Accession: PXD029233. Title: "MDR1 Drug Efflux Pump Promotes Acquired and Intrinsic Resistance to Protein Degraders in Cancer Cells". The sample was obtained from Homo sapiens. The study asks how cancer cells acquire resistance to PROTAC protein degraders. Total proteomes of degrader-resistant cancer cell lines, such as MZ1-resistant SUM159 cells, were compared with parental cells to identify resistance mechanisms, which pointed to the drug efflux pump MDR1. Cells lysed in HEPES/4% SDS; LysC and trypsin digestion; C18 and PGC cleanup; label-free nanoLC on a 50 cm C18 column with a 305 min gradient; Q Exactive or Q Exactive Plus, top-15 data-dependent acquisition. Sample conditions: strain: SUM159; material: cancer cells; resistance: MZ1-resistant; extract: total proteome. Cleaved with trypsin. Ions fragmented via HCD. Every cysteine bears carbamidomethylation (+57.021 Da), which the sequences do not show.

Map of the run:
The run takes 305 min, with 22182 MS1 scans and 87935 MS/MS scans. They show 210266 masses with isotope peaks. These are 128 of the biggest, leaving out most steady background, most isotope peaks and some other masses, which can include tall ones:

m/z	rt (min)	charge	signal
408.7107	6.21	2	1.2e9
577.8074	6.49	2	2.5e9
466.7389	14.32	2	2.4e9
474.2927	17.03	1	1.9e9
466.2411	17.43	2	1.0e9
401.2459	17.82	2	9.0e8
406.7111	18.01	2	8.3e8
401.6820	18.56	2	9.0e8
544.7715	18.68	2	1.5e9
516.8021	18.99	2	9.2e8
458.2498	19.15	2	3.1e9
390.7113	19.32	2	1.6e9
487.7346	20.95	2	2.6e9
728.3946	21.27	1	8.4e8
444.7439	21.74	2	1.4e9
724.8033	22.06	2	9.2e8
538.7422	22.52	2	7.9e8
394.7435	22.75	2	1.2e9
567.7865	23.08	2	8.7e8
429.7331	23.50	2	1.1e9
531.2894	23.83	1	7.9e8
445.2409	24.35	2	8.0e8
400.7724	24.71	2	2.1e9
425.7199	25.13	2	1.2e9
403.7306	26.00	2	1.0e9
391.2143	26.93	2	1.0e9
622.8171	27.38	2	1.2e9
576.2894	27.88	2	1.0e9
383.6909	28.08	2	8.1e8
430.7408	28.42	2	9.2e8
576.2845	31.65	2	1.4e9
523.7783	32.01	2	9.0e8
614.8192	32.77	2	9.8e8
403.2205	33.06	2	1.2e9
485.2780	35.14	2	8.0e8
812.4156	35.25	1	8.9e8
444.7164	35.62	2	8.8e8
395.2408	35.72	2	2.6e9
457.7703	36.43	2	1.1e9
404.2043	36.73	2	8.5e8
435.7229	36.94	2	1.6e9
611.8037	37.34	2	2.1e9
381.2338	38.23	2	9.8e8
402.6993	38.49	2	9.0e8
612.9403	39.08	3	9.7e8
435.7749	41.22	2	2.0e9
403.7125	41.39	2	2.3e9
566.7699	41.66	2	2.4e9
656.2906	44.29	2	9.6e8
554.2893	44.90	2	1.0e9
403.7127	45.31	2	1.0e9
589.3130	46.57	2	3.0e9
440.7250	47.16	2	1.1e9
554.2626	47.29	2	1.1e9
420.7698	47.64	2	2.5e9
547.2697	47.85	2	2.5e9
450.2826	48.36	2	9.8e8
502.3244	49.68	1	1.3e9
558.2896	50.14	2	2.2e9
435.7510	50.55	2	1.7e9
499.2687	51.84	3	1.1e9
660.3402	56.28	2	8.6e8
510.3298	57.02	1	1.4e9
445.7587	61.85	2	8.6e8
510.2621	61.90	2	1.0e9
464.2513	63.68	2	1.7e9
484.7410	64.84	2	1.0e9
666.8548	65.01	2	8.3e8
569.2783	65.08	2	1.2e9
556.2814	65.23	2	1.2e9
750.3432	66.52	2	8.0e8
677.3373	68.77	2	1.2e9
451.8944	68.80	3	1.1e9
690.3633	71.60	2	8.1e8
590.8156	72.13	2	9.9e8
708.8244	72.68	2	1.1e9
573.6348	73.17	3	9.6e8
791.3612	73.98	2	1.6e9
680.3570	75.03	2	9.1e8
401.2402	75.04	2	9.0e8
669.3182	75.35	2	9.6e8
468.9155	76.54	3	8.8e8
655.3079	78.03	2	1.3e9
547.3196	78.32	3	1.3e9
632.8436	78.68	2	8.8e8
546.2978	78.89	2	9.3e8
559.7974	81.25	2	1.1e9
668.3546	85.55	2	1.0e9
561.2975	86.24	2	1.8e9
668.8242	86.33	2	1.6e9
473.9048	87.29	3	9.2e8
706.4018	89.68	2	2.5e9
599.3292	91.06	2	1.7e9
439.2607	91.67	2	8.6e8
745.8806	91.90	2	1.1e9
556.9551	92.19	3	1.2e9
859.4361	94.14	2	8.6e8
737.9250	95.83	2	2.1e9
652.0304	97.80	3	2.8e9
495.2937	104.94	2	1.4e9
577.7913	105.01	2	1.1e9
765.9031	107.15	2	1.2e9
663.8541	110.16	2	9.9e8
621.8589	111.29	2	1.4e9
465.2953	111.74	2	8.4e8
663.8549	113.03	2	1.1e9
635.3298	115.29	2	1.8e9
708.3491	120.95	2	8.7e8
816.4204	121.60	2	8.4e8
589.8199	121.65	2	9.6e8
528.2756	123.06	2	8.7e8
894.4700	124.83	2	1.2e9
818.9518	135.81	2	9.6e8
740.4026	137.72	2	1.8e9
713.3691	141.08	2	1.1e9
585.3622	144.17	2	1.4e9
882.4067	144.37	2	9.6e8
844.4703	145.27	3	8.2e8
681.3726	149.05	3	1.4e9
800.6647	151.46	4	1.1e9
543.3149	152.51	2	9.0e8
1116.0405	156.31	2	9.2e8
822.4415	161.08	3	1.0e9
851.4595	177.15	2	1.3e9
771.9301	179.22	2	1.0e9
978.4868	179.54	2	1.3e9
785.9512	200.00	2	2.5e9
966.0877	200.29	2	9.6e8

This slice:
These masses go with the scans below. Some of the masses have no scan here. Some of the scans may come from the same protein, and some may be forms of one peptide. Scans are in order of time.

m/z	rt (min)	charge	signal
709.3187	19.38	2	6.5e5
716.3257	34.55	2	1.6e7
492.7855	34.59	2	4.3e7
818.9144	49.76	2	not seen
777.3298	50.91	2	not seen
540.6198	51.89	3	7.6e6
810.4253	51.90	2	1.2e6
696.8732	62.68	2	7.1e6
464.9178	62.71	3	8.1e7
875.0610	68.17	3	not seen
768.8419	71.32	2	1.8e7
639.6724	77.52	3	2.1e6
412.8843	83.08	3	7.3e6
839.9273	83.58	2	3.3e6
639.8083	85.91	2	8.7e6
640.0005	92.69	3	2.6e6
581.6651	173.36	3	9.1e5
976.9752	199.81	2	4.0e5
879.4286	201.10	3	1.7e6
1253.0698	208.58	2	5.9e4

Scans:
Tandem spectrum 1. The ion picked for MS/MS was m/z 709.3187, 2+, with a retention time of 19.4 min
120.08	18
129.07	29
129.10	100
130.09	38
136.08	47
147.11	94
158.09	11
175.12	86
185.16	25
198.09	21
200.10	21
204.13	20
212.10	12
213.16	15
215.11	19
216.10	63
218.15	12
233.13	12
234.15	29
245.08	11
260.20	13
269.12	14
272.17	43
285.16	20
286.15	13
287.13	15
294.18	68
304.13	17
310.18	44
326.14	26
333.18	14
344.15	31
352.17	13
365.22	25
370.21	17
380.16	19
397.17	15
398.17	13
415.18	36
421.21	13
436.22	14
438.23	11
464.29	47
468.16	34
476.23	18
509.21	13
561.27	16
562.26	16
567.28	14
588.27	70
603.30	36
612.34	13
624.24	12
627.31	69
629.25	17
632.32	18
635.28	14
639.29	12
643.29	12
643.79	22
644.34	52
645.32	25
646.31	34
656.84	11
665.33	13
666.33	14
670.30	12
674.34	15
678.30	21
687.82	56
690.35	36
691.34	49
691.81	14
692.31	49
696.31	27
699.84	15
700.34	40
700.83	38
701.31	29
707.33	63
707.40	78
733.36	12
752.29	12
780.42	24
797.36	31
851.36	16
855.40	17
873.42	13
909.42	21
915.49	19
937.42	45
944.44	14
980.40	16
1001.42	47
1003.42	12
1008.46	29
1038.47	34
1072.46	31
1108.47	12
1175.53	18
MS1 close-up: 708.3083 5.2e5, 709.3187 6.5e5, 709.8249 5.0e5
First choice: (carb)-AQHEDQVEQYK [0.75]
From: Prelamin-A/C (LMNA, P02545), if the peptide is right
Ions assigned:
y1 147.11
y2 310.18
y3 438.23
y4 567.28
y7 909.42
y8 1038.47
y9 1175.53
y9++ 588.27
b4 509.21
b5 624.24
b6 752.29
b7 851.36
b8 980.40
b9 1108.47
y1-H2O 129.10
y1-NH3 130.09
y3-NH3 421.21
y10-H2O++ 643.29
y10-NH3++ 643.79
a2 215.11
a3 352.17
immonium Y 136.08

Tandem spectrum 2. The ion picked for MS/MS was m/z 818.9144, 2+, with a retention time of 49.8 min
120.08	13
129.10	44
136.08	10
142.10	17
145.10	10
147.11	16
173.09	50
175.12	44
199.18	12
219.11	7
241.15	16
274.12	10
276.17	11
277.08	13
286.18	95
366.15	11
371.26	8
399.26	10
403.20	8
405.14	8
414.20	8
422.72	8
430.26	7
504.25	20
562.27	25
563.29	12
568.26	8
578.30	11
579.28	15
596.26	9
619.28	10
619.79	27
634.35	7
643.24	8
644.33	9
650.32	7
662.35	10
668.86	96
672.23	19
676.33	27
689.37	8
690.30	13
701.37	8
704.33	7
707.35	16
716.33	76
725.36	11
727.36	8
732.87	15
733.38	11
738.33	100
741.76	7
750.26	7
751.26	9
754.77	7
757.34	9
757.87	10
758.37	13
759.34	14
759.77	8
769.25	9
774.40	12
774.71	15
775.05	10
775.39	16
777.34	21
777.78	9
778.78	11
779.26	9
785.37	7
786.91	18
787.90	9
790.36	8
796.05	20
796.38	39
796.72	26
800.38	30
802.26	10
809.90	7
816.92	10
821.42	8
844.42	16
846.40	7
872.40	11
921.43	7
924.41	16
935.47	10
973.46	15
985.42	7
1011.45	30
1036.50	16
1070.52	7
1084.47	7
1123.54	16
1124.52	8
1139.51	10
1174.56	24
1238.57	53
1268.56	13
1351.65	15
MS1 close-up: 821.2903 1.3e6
First choice: TALIN(deam)STGEEVAM(ox)RK [0.99]
From: Prelamin-A/C (LMNA, P02545)
Ions assigned:
y1 147.11
y8 935.47
y10 1123.54
y10++ 562.27
y11 1238.57
y11++ 619.79
y12 1351.65
y12++ 676.33
y13++ 732.87
b2 173.09
b3 286.18
b4 399.26
y1-H2O 129.10
y11-CH4SO 1174.56
y12-CH4SO++ 644.33
a2 145.10
a4 371.26
prec-CH4SO++ 786.91
prec-H2O++ 809.90

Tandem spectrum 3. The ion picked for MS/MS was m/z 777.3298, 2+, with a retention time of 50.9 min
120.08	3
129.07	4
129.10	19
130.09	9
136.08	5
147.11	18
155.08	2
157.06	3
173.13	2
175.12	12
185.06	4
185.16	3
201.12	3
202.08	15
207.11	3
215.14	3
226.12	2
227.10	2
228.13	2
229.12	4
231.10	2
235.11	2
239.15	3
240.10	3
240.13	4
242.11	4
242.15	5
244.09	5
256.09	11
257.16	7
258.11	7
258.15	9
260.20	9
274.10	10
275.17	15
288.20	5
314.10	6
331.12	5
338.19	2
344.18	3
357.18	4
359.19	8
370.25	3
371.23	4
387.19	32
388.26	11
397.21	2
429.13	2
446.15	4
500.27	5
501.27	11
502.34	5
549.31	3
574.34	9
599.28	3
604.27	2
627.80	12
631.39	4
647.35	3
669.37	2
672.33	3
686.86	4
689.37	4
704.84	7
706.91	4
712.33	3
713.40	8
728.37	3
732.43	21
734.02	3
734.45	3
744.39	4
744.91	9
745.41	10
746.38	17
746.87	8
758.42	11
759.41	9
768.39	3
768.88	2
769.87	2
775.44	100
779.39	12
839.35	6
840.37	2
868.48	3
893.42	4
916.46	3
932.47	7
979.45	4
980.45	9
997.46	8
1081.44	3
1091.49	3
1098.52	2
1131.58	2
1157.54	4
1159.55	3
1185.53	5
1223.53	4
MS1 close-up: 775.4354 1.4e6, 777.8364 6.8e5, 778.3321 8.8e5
First choice: SNEDQSM(ox)GN(deam)WQIK [0.98]
From: Prelamin-A/C (LMNA, P02545)
Ions assigned:
y1 147.11
y2 260.20
y3 388.26
y4 574.34
y5 689.37
y6 746.38
y7 893.42
y8 980.45
y10 1223.53
b2 202.08
b3 331.12
b4 446.15
y1-H2O 129.10
y1-NH3 130.09
y3-H2O 370.25
y3-NH3 371.23
y5-NH3 672.33
y9-NH3 1091.49
b2-NH3 185.06
b3-NH3 314.10
b4-NH3 429.13

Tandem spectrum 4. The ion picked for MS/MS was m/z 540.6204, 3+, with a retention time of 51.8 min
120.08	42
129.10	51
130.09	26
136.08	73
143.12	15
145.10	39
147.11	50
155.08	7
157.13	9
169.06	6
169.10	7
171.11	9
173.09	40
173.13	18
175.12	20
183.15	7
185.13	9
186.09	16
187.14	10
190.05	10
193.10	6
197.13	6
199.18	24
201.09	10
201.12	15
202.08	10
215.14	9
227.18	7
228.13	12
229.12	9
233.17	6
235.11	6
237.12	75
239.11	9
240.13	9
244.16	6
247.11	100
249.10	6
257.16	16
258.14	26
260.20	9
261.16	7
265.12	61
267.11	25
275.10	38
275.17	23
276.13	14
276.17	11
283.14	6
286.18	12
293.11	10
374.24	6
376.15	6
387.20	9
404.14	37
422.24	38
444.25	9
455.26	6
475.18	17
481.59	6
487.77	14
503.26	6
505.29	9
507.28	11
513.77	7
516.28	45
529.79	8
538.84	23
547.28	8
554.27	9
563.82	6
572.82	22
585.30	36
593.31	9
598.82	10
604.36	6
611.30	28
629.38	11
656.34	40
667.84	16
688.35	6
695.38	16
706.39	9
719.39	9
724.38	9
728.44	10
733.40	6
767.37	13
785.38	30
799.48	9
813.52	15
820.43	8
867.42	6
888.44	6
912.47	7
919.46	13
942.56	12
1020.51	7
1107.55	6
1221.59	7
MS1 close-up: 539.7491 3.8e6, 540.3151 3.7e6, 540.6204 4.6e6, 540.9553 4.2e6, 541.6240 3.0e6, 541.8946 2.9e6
Relative to scan 2, the neutral mass is about 16.97 Da lighter. Shared peaks include scan 2's b2, b3 and y1. Shifted by that mass, divided by the ion's charge: that scan's y11 to 1221.59, y11++ to 611.30, y12++ to 667.84, y13++ to 724.38.
First choice: TALINSTGEEVAMRK [0.99]
From: Prelamin-A/C (LMNA, P02545)
Ions assigned:
y1 147.11
y4 505.29
y5 604.36
y6 733.40
y8 919.46
y9 1020.51
y10 1107.55
y10++ 554.27
y11 1221.59
y11++ 611.30
y12++ 667.84
y13++ 724.38
b2 173.09
b3 286.18
y1-H2O 129.10
y1-NH3 130.09
b2-H2O 155.08
a2 145.10
Likely also present: HEVININLK, charge 2, m/z 540.32; its peaks: y2 260.20, b2 267.11, y3 374.24, b5 593.31, b6 706.39, y7 813.52, b7 820.43, y8 942.56

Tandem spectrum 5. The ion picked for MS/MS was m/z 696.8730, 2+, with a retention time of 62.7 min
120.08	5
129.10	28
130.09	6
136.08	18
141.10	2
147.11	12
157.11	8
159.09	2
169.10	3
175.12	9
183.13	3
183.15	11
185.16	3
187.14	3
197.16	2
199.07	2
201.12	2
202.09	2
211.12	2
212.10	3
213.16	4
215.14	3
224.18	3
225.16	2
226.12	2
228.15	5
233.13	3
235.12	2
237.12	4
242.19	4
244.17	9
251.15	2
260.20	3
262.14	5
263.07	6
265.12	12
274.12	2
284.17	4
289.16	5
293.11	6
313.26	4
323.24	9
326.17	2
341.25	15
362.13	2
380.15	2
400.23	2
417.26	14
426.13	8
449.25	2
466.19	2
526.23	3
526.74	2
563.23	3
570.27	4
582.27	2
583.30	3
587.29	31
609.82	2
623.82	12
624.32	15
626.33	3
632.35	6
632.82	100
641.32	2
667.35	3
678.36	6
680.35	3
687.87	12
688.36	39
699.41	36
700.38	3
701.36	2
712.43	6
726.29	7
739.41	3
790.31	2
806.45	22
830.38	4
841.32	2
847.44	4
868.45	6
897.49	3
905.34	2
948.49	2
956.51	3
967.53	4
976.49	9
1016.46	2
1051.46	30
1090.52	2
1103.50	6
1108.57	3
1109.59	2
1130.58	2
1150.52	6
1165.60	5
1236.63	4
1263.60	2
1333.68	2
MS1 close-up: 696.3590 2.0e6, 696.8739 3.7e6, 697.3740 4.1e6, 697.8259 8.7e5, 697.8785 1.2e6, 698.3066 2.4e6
First choice: RAPFDLFENRK [0.99]
From: Heat shock protein HSP 90-alpha (HSP90AA1, P07900)
Ions assigned:
y1 147.11
y3 417.26
y6 806.45
y9 1165.60
y9++ 583.30
y10 1236.63
b2 228.15
b5 587.29
b6 700.38
b7 847.44
b8 976.49
b9 1090.52
b10++ 623.82
y1-H2O 129.10
y1-NH3 130.09
y3-NH3 400.23
b2-NH3 211.12
b5-NH3 570.27
a8 948.49
prec-H2O++ 687.87
prec-NH3++ 688.36
immonium F 120.08
b10++ 13C 624.32

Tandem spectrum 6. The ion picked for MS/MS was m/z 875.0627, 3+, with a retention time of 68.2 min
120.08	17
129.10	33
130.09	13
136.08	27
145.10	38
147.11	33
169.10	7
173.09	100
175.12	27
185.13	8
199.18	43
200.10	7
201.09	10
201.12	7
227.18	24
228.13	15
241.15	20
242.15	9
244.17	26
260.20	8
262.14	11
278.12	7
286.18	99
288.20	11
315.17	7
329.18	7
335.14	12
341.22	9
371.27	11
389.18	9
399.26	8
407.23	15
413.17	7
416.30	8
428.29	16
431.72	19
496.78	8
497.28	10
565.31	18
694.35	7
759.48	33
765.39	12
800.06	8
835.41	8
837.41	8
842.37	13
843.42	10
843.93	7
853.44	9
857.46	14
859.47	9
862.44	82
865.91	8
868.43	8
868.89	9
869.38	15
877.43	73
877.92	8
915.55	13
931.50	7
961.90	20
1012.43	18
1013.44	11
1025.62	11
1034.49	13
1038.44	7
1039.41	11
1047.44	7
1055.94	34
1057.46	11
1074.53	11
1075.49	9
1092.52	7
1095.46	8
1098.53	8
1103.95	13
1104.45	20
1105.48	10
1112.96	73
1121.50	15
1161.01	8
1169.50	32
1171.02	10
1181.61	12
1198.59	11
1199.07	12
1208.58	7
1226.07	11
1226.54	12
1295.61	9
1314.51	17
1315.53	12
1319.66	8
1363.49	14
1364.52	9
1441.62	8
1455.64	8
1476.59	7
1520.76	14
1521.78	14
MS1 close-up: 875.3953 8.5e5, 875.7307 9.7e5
First choice: TALINSTGEGSHCSSSGDPAEYNLR [0.99]
From: a variant or close relative of Prelamin-A/C (LMNA, P02545)
Ions assigned:
y1 175.12
y2 288.20
y4 565.31
y5 694.35
y6 765.39
y7 862.44
y7++ 431.72
y9 1034.49
y10 1121.50
y11 1208.58
y12 1295.61
y13 1455.64
y18++ 961.90
y19++ 1012.43
y20++ 1055.94
y21++ 1112.96
y22++ 1169.50
b2 173.09
b3 286.18
b4 399.26
y20-NH3++ 1047.44
y21-H2O++ 1103.95
y21-NH3++ 1104.45
y22-NH3++ 1161.01
a2 145.10
prec-NH3+++ 869.38
int(PA) 169.10
int(AL) 185.13
int(LI-CO) 199.18
int(AE) 201.09
int(LI) 227.18
int(IN) 228.13
int(YN) 278.12
int(INS) 315.17
int(LIN) 341.22
int(DPAE) 413.17
immonium Y 136.08

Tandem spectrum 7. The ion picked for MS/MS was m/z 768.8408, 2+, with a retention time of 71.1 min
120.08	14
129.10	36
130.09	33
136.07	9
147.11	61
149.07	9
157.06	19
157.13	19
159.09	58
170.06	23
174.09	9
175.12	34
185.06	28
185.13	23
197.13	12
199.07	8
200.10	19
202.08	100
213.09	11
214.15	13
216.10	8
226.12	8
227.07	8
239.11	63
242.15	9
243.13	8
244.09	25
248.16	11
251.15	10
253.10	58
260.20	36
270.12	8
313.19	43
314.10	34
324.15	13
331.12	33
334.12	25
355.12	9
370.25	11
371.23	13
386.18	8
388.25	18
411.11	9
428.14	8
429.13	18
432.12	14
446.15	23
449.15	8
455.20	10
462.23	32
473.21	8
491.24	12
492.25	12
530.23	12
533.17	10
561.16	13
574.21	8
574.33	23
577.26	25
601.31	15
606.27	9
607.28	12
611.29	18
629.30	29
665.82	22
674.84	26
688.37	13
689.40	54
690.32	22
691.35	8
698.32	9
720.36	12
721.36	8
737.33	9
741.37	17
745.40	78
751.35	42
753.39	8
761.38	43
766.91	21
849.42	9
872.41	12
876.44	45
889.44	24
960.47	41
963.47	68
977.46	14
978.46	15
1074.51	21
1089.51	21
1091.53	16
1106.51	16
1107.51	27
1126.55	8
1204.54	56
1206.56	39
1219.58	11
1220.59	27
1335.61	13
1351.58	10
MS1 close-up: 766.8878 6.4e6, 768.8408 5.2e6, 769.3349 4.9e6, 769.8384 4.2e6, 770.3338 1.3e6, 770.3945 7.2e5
Compared with scan 3, this peptide measures about 16.98 Da lighter. Recurring here: scan 3's b2, b3, b4, y1, y2, y3 and y4. Shifted by that mass: that scan's y7 to 876.44, y8 to 963.47, y10 to 1206.56.
First choice: SNEDQSMGNWQIK [0.99]
From: Prelamin-A/C (LMNA, P02545)
Ions assigned:
y1 147.11
y2 260.20
y3 388.25
y4 574.33
y6 745.40
y7 876.44
y8 963.47
y9 1091.53
y10 1206.56
y11 1335.61
b2 202.08
b3 331.12
b4 446.15
b5 574.21
y1-H2O 129.10
y1-NH3 130.09
y3-H2O 370.25
y3-NH3 371.23
y9-NH3 1074.51
b2-NH3 185.06
b3-NH3 314.10
b4-H2O 428.14
b4-NH3 429.13
a2 174.09
immonium W 159.09

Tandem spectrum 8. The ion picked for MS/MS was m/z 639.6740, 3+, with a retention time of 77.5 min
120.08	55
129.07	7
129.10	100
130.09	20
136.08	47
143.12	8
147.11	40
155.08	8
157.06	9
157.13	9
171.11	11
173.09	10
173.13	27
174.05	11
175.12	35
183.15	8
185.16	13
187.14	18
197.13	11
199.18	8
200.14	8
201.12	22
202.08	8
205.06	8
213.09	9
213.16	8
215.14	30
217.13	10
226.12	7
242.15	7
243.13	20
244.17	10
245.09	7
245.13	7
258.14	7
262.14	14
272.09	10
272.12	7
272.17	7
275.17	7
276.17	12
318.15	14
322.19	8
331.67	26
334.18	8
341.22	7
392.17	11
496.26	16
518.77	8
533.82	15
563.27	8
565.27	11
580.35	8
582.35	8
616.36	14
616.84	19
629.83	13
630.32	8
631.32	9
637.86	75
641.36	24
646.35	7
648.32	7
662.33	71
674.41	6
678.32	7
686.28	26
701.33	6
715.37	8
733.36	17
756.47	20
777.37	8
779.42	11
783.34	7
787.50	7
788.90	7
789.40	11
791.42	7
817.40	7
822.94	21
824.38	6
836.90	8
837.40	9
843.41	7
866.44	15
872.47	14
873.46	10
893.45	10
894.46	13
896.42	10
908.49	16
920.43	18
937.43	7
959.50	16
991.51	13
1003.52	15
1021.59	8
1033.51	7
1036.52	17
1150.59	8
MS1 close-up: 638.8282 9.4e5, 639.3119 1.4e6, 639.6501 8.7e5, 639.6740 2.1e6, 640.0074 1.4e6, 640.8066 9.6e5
First choice: RQNGDDPLLTYRFPPK [0.99]
From: Prelamin-A/C (LMNA, P02545)
Ions assigned:
y1 147.11
y2 244.17
y3 341.22
y3++ 171.11
y8 1021.59
y10++ 616.36
b6 686.28
b7 783.34
b7++ 392.17
b8 896.42
b12++ 715.37
b13++ 788.90
y1-H2O 129.10
y1-NH3 130.09
immonium F 120.08
immonium Y 136.08
b13++ 13C 789.40
Likely also present: VSAHITEQLGM(ox)APGGEFR, charge 3, m/z 639.32; its peaks: y1 175.12, y2 322.19, y5 565.27, y6 662.33, y7 733.36, b8 866.44

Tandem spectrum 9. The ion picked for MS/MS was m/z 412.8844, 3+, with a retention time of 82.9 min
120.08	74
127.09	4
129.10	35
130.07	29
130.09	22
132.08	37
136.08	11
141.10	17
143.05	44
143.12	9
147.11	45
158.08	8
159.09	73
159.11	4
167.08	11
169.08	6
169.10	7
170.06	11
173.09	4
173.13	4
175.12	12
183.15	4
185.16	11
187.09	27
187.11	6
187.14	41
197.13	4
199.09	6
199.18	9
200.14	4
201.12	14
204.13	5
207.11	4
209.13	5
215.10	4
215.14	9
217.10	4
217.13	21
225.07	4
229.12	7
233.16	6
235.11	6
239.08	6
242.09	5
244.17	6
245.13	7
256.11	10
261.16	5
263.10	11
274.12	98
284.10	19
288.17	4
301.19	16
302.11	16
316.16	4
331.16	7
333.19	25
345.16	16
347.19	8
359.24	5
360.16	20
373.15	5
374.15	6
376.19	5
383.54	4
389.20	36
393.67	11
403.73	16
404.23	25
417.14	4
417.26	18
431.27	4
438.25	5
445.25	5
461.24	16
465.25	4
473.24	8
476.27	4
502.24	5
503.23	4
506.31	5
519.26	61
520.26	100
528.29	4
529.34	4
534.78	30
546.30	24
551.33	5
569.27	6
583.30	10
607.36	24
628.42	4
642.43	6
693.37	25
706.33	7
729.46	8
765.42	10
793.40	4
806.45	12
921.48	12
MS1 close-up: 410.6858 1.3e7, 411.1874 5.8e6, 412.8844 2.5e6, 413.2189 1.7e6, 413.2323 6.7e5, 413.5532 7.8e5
Relative to scan 5, this peptide measures about 156.10 Da lighter. The peaks in common include scan 5's y1, y3, y6 and y9++.
First choice: APFDLFENRK [0.99]
From: Heat shock protein HSP 90-alpha (HSP90AA1, P07900)
Ions assigned:
y1 147.11
y3 417.26
y3++ 209.13
y4 546.30
y5 693.37
y5++ 347.19
y6 806.45
y6++ 403.73
y7 921.48
y7++ 461.24
y8++ 534.78
y9++ 583.30
y9+++ 389.20
b2 169.10
b3 316.16
y1-H2O 129.10
y1-NH3 130.09
y4-H2O 528.29
a2 141.10
a3 288.17
int(PFD) 360.16
int(FDL) 376.19
int(PFDL) 473.24
immonium F 120.08

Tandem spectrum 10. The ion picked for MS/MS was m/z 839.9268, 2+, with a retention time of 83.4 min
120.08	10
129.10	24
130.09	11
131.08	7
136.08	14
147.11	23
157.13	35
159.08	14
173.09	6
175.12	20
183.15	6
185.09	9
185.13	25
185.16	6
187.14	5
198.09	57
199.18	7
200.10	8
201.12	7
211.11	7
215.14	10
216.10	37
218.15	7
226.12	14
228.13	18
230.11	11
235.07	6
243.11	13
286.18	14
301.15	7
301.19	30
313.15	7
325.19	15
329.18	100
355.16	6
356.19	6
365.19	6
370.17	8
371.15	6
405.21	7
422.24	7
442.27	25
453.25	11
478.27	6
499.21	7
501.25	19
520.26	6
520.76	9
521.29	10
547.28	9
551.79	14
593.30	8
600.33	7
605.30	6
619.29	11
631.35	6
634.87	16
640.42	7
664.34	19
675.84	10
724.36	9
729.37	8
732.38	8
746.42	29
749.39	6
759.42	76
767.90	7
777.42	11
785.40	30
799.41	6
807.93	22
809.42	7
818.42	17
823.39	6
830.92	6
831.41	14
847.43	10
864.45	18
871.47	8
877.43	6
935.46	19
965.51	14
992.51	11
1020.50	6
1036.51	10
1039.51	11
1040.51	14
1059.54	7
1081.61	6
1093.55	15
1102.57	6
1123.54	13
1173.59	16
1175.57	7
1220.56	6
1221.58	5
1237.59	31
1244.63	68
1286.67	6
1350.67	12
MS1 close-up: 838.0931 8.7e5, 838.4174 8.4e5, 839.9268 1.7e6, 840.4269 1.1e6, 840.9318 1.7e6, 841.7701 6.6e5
Compared with scan 2, this peptide measures about 42.02 Da heavier. Shared peaks include that scan's y1, y8 and y10.
First choice: (carb)-TALINSTGEEVAM(ox)RK [0.90]
From: Prelamin-A/C (LMNA, P02545)
Ions assigned:
y1 147.11
y6 749.39
y8 935.46
y9 1036.51
y10 1123.54
y11 1237.59
y11++ 619.29
y12 1350.67
y12++ 675.84
y13++ 732.38
y14++ 767.90
b2 216.10
b3 329.18
b4 442.27
y1-H2O 129.10
y1-NH3 130.09
y8-CH4SO 871.47
y10-CH4SO 1059.54
y11-CH4SO 1173.59
y11-NH3 1220.56
y12-CH4SO 1286.67
b2-H2O 198.09
a3 301.19
prec-CH4SO++ 807.93
prec-H2O++ 830.92
prec-NH3++ 831.41

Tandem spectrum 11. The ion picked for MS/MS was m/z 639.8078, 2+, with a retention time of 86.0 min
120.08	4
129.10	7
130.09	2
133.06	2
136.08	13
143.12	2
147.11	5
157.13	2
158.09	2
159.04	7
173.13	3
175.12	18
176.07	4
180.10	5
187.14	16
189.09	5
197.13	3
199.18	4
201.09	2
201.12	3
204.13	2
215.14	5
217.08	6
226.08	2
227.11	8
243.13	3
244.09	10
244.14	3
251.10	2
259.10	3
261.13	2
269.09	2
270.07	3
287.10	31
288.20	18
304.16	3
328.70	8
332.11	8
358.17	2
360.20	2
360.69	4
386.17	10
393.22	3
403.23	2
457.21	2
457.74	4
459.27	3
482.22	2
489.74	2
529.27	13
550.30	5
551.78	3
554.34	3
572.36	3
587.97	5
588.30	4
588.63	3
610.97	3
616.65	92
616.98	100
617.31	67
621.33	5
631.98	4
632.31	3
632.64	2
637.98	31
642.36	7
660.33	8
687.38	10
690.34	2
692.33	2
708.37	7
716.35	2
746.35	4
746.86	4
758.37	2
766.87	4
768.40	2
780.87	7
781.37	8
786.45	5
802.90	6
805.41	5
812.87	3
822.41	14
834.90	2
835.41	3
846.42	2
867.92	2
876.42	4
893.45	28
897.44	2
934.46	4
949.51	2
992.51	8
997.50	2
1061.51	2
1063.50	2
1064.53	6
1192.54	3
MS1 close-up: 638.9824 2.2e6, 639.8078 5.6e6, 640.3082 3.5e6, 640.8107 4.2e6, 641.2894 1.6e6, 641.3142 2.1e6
First choice: (carb)-DQVANSAFVER [0.90]
From: Heat shock protein HSP 90-alpha (HSP90AA1, P07900)
Ions assigned:
y1 175.12
y2 304.16
y3 403.23
y4 550.30
y5 621.33
y6 708.37
y7 822.41
y8 893.45
y9 992.51
b1 159.04
b2 287.10
b3 386.17
b4 457.21
y1-NH3 158.09
y8-NH3 876.42
y10-H2O++ 551.78
b2-H2O 269.09
b2-NH3 270.07
a2 259.10
a3 358.17
immonium F 120.08

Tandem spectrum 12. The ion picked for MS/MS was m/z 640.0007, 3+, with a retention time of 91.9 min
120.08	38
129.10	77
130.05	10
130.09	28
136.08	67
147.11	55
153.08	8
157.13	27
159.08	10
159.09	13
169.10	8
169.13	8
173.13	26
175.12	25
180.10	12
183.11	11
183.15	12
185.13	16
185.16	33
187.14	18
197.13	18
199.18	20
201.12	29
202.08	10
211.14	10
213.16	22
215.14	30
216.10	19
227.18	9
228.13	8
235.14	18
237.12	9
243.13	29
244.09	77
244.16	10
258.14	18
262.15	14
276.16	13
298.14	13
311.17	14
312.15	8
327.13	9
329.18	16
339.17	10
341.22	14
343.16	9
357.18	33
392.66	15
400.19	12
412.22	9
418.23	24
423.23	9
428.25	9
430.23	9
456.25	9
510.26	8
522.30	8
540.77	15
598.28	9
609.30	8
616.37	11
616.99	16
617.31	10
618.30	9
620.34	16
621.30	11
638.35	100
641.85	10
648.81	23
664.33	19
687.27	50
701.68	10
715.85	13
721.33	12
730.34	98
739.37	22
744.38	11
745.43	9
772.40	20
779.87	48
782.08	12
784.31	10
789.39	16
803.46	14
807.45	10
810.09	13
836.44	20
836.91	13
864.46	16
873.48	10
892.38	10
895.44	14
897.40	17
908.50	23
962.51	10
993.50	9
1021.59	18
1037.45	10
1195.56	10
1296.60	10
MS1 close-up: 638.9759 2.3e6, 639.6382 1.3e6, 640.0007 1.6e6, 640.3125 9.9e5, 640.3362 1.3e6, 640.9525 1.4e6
Compared with scan 8, this peptide measures about 0.98 Da heavier. Recurring here: scan 8's y1, y2, y3, y8 and y10++. Shifted by that mass, divided by the ion's charge: that scan's b6 to 687.27, b7 to 784.31, b7++ to 392.66, b8 to 897.40, b12++ to 715.85.
First choice: RQN(deam)GDDPLLTYRFPPK [0.95]
From: Prelamin-A/C (LMNA, P02545)
Ions assigned:
y1 147.11
y2 244.16
y3 341.22
y6 807.45
y7 908.50
y8 1021.59
y10++ 616.37
b3 400.19
b6 687.27
b7 784.31
b7++ 392.66
b8 897.40
b12++ 715.85
b13++ 789.39
y1-H2O 129.10
y1-NH3 130.09
immonium F 120.08
immonium Y 136.08

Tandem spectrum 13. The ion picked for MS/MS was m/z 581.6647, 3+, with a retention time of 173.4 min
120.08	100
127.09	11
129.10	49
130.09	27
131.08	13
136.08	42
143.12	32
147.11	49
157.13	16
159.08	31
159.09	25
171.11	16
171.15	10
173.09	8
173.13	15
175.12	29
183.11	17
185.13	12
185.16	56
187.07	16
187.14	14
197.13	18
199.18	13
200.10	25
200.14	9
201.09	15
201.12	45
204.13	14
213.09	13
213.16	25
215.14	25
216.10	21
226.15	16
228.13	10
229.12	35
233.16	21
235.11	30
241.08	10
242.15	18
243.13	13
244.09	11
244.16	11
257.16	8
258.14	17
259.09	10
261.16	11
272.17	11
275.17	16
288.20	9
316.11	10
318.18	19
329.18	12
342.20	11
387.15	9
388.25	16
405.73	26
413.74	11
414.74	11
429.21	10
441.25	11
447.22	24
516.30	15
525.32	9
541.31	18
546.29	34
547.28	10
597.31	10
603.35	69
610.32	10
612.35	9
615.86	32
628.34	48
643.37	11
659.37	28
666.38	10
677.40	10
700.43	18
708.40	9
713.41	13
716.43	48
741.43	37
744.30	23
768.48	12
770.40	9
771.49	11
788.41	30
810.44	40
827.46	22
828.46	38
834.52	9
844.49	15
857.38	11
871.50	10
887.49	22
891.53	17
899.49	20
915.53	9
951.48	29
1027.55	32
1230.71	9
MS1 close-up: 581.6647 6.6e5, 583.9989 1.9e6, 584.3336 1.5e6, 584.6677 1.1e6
First choice: (carb)-IRIDSLSAQLSQLQK [0.70]
From: Prelamin-A/C (LMNA, P02545), if the peptide is right
Ions assigned:
y1 147.11
y2 275.17
y3 388.25
y5 603.35
y6 716.43
y7 844.49
y8 915.53
b4 541.31
b5 628.34
b6 741.43
b7 828.46
b7++ 414.74
b8 899.49
b9 1027.55
y1-NH3 130.09
y2-H2O 257.16
y2-NH3 258.14
y7-NH3 827.46
y7-H2O++ 413.74
b7-H2O 810.44
b7-H2O++ 405.73
b8-H2O++ 441.25
a1 129.10
a8 871.50
int(QLS) 329.18

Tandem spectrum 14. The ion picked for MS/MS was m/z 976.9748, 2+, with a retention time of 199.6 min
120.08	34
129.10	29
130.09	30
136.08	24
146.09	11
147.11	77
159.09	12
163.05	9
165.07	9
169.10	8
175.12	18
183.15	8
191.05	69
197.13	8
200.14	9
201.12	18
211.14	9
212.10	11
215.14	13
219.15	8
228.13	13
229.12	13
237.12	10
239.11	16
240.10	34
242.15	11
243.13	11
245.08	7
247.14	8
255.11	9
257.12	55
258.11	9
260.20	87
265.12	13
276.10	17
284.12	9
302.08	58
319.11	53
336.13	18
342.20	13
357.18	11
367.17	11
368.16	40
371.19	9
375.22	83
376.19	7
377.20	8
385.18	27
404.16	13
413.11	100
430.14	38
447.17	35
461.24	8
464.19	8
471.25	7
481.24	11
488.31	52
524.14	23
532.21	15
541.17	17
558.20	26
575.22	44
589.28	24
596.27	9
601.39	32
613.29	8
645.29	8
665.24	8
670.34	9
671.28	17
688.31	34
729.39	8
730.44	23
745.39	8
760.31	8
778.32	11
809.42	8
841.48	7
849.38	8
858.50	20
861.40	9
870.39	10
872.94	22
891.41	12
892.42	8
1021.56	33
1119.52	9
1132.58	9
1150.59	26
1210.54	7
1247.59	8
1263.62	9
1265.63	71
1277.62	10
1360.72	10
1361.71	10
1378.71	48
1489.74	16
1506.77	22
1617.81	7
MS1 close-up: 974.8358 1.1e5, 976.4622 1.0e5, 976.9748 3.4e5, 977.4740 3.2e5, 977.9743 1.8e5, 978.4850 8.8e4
First choice: (carb)-M(ox)QQQLDEYQELLDIK [0.90]
From: Prelamin-A/C (LMNA, P02545)
Ions assigned:
y1 147.11
y2 260.20
y3 375.22
y4 488.31
y5 601.39
y6 730.44
y7 858.50
y8 1021.56
y9 1150.59
y10 1265.63
y11 1378.71
y12 1506.77
b1 191.05
b2 319.11
b3 447.17
b4 575.22
b5 688.31
y1-H2O 129.10
y1-NH3 130.09
y9-H2O 1132.58
y12-NH3 1489.74
y13-NH3 1617.81
y14-H2O++ 872.94
b2-CH4SO 255.11
b2-NH3 302.08
b3-NH3 430.14
b4-NH3 558.20
b5-NH3 671.28
a1 163.05
int(LD-CO) 201.12
int(EL-CO) 215.14
int(LD) 229.12
int(QE-H2O) 240.10
int(QL) 242.15
int(EL) 243.13
int(DE) 245.08
int(QQ) 257.12
int(QE) 258.11
int(LLD) 342.20
int(QLD) 357.18
int(QEL) 371.19
int(QQQ) 385.18
int(ELLD) 471.25
immonium Y 136.08

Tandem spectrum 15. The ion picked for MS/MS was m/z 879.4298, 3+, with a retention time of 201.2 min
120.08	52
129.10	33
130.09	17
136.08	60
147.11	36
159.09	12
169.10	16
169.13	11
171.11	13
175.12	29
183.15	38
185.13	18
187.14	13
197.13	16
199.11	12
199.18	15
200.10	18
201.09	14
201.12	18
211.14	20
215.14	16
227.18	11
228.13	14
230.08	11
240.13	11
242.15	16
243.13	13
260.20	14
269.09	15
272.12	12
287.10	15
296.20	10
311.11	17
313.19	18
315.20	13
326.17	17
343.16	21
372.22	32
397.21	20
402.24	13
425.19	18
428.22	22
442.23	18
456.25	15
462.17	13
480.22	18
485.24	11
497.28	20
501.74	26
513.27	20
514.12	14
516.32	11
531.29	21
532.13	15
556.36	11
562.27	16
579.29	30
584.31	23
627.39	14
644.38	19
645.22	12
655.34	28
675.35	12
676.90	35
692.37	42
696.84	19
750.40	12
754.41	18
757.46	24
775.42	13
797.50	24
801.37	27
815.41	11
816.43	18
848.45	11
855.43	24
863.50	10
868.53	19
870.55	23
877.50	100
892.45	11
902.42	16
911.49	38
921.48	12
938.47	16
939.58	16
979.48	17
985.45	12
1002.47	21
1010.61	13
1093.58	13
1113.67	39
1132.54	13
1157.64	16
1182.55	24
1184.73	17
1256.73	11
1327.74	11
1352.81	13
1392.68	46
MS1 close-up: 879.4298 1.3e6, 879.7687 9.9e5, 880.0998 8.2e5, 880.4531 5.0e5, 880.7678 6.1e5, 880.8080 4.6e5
First choice: (carb)-HGLEVIYM(ox)IEPIDEYCVQQLK [0.75]
From: Heat shock protein HSP 90-alpha (HSP90AA1, P07900), if the peptide is right
Ions assigned:
y1 147.11
y2 260.20
y4 516.32
y6 775.42
y7 938.47
y9 1182.55
y11 1392.68
y11++ 696.84
b4 480.22
b5 579.29
b6 692.37
b7 855.43
b7++ 428.22
b8 1002.47
b8++ 501.74
y1-H2O 129.10
y1-NH3 130.09
int(PID) 326.17
immonium Y 136.08

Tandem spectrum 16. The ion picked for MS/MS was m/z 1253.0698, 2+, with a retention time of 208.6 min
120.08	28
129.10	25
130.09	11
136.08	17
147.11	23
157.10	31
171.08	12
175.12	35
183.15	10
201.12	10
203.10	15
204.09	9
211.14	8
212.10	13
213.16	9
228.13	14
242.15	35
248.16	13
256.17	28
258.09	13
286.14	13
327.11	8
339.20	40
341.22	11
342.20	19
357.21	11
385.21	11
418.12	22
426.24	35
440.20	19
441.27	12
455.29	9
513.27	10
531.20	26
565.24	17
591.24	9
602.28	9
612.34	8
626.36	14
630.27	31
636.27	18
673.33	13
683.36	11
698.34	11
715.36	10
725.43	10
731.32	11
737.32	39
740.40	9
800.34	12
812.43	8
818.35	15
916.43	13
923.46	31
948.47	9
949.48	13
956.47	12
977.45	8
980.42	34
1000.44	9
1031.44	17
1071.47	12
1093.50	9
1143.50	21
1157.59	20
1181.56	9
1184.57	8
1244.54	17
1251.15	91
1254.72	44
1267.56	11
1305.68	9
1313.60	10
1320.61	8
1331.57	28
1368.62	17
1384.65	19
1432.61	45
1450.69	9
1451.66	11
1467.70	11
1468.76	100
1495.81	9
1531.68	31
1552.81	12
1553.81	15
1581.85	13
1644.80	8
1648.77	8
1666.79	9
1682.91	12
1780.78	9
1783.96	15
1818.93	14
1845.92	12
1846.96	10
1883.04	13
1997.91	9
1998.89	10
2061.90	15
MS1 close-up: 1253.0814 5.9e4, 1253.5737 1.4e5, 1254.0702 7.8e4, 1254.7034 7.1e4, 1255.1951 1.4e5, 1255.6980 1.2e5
First choice: (carb)-LVTSPCCIVTSTYGWTANM(ox)ER [0.90]
From: Heat shock protein HSP 90-alpha (HSP90AA1, P07900)
Ions assigned:
y1 175.12
y4 565.24
y5 636.27
y6 737.32
y8 980.42
y9 1143.50
y10 1244.54
y11 1331.57
y12 1432.61
y13 1531.68
y17 2061.90
y17++ 1031.44
b1 157.10
b2 256.17
b3 357.21
y6-CH4SO 673.33
y8-CH4SO 916.43
y11-CH4SO 1267.56
y12-CH4SO 1368.62
b3-H2O 339.20
b4-H2O 426.24
a1 129.10
int(TSP) 286.14
int(VTSP) 385.21
int(PCC) 418.12
int(PCCI) 531.20
int(PCCIV) 630.27
immonium Y 136.08

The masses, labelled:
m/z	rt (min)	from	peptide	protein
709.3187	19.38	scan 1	(carb)-AQHEDQVEQYK (uncertain)	LMNA, if the peptide is right
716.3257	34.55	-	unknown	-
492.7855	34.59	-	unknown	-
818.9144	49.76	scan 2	TALIN(deam)STGEEVAM(ox)RK	LMNA
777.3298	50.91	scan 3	SNEDQSM(ox)GN(deam)WQIK	LMNA
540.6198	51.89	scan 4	TALINSTGEEVAMRK	LMNA
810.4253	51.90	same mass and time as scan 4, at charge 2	TALINSTGEEVAMRK	LMNA
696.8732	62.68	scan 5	RAPFDLFENRK	HSP90AA1
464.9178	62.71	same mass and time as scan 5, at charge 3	RAPFDLFENRK	HSP90AA1
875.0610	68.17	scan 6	TALINSTGEGSHCSSSGDPAEYNLR	a variant or close relative of LMNA
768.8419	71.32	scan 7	SNEDQSMGNWQIK	LMNA
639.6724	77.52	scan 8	RQNGDDPLLTYRFPPK	LMNA
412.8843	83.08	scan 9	APFDLFENRK	HSP90AA1
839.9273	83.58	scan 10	(carb)-TALINSTGEEVAM(ox)RK	LMNA
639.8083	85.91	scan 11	(carb)-DQVANSAFVER	HSP90AA1
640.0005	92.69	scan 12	RQN(deam)GDDPLLTYRFPPK	LMNA
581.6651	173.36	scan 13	(carb)-IRIDSLSAQLSQLQK (uncertain)	LMNA, if the peptide is right
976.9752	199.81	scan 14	(carb)-M(ox)QQQLDEYQELLDIK	LMNA
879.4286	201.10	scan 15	(carb)-HGLEVIYM(ox)IEPIDEYCVQQLK (uncertain)	HSP90AA1, if the peptide is right
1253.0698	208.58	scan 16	(carb)-LVTSPCCIVTSTYGWTANM(ox)ER	HSP90AA1

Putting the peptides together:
- Scans 2, 3, 4, 6, 7, 8, 10, 12 and 14: 5 peptides of Prelamin-A/C (LMNA, P02545) or of its close relatives. Scans 1 and 13 may belong here too.
- Scans 5, 9, 11 and 16: 4 peptides of Heat shock protein HSP 90-alpha (HSP90AA1, P07900). These scans cover residues 346-356, 500-510 and 592-612 of its 732 residues. Scan 15 may belong here too.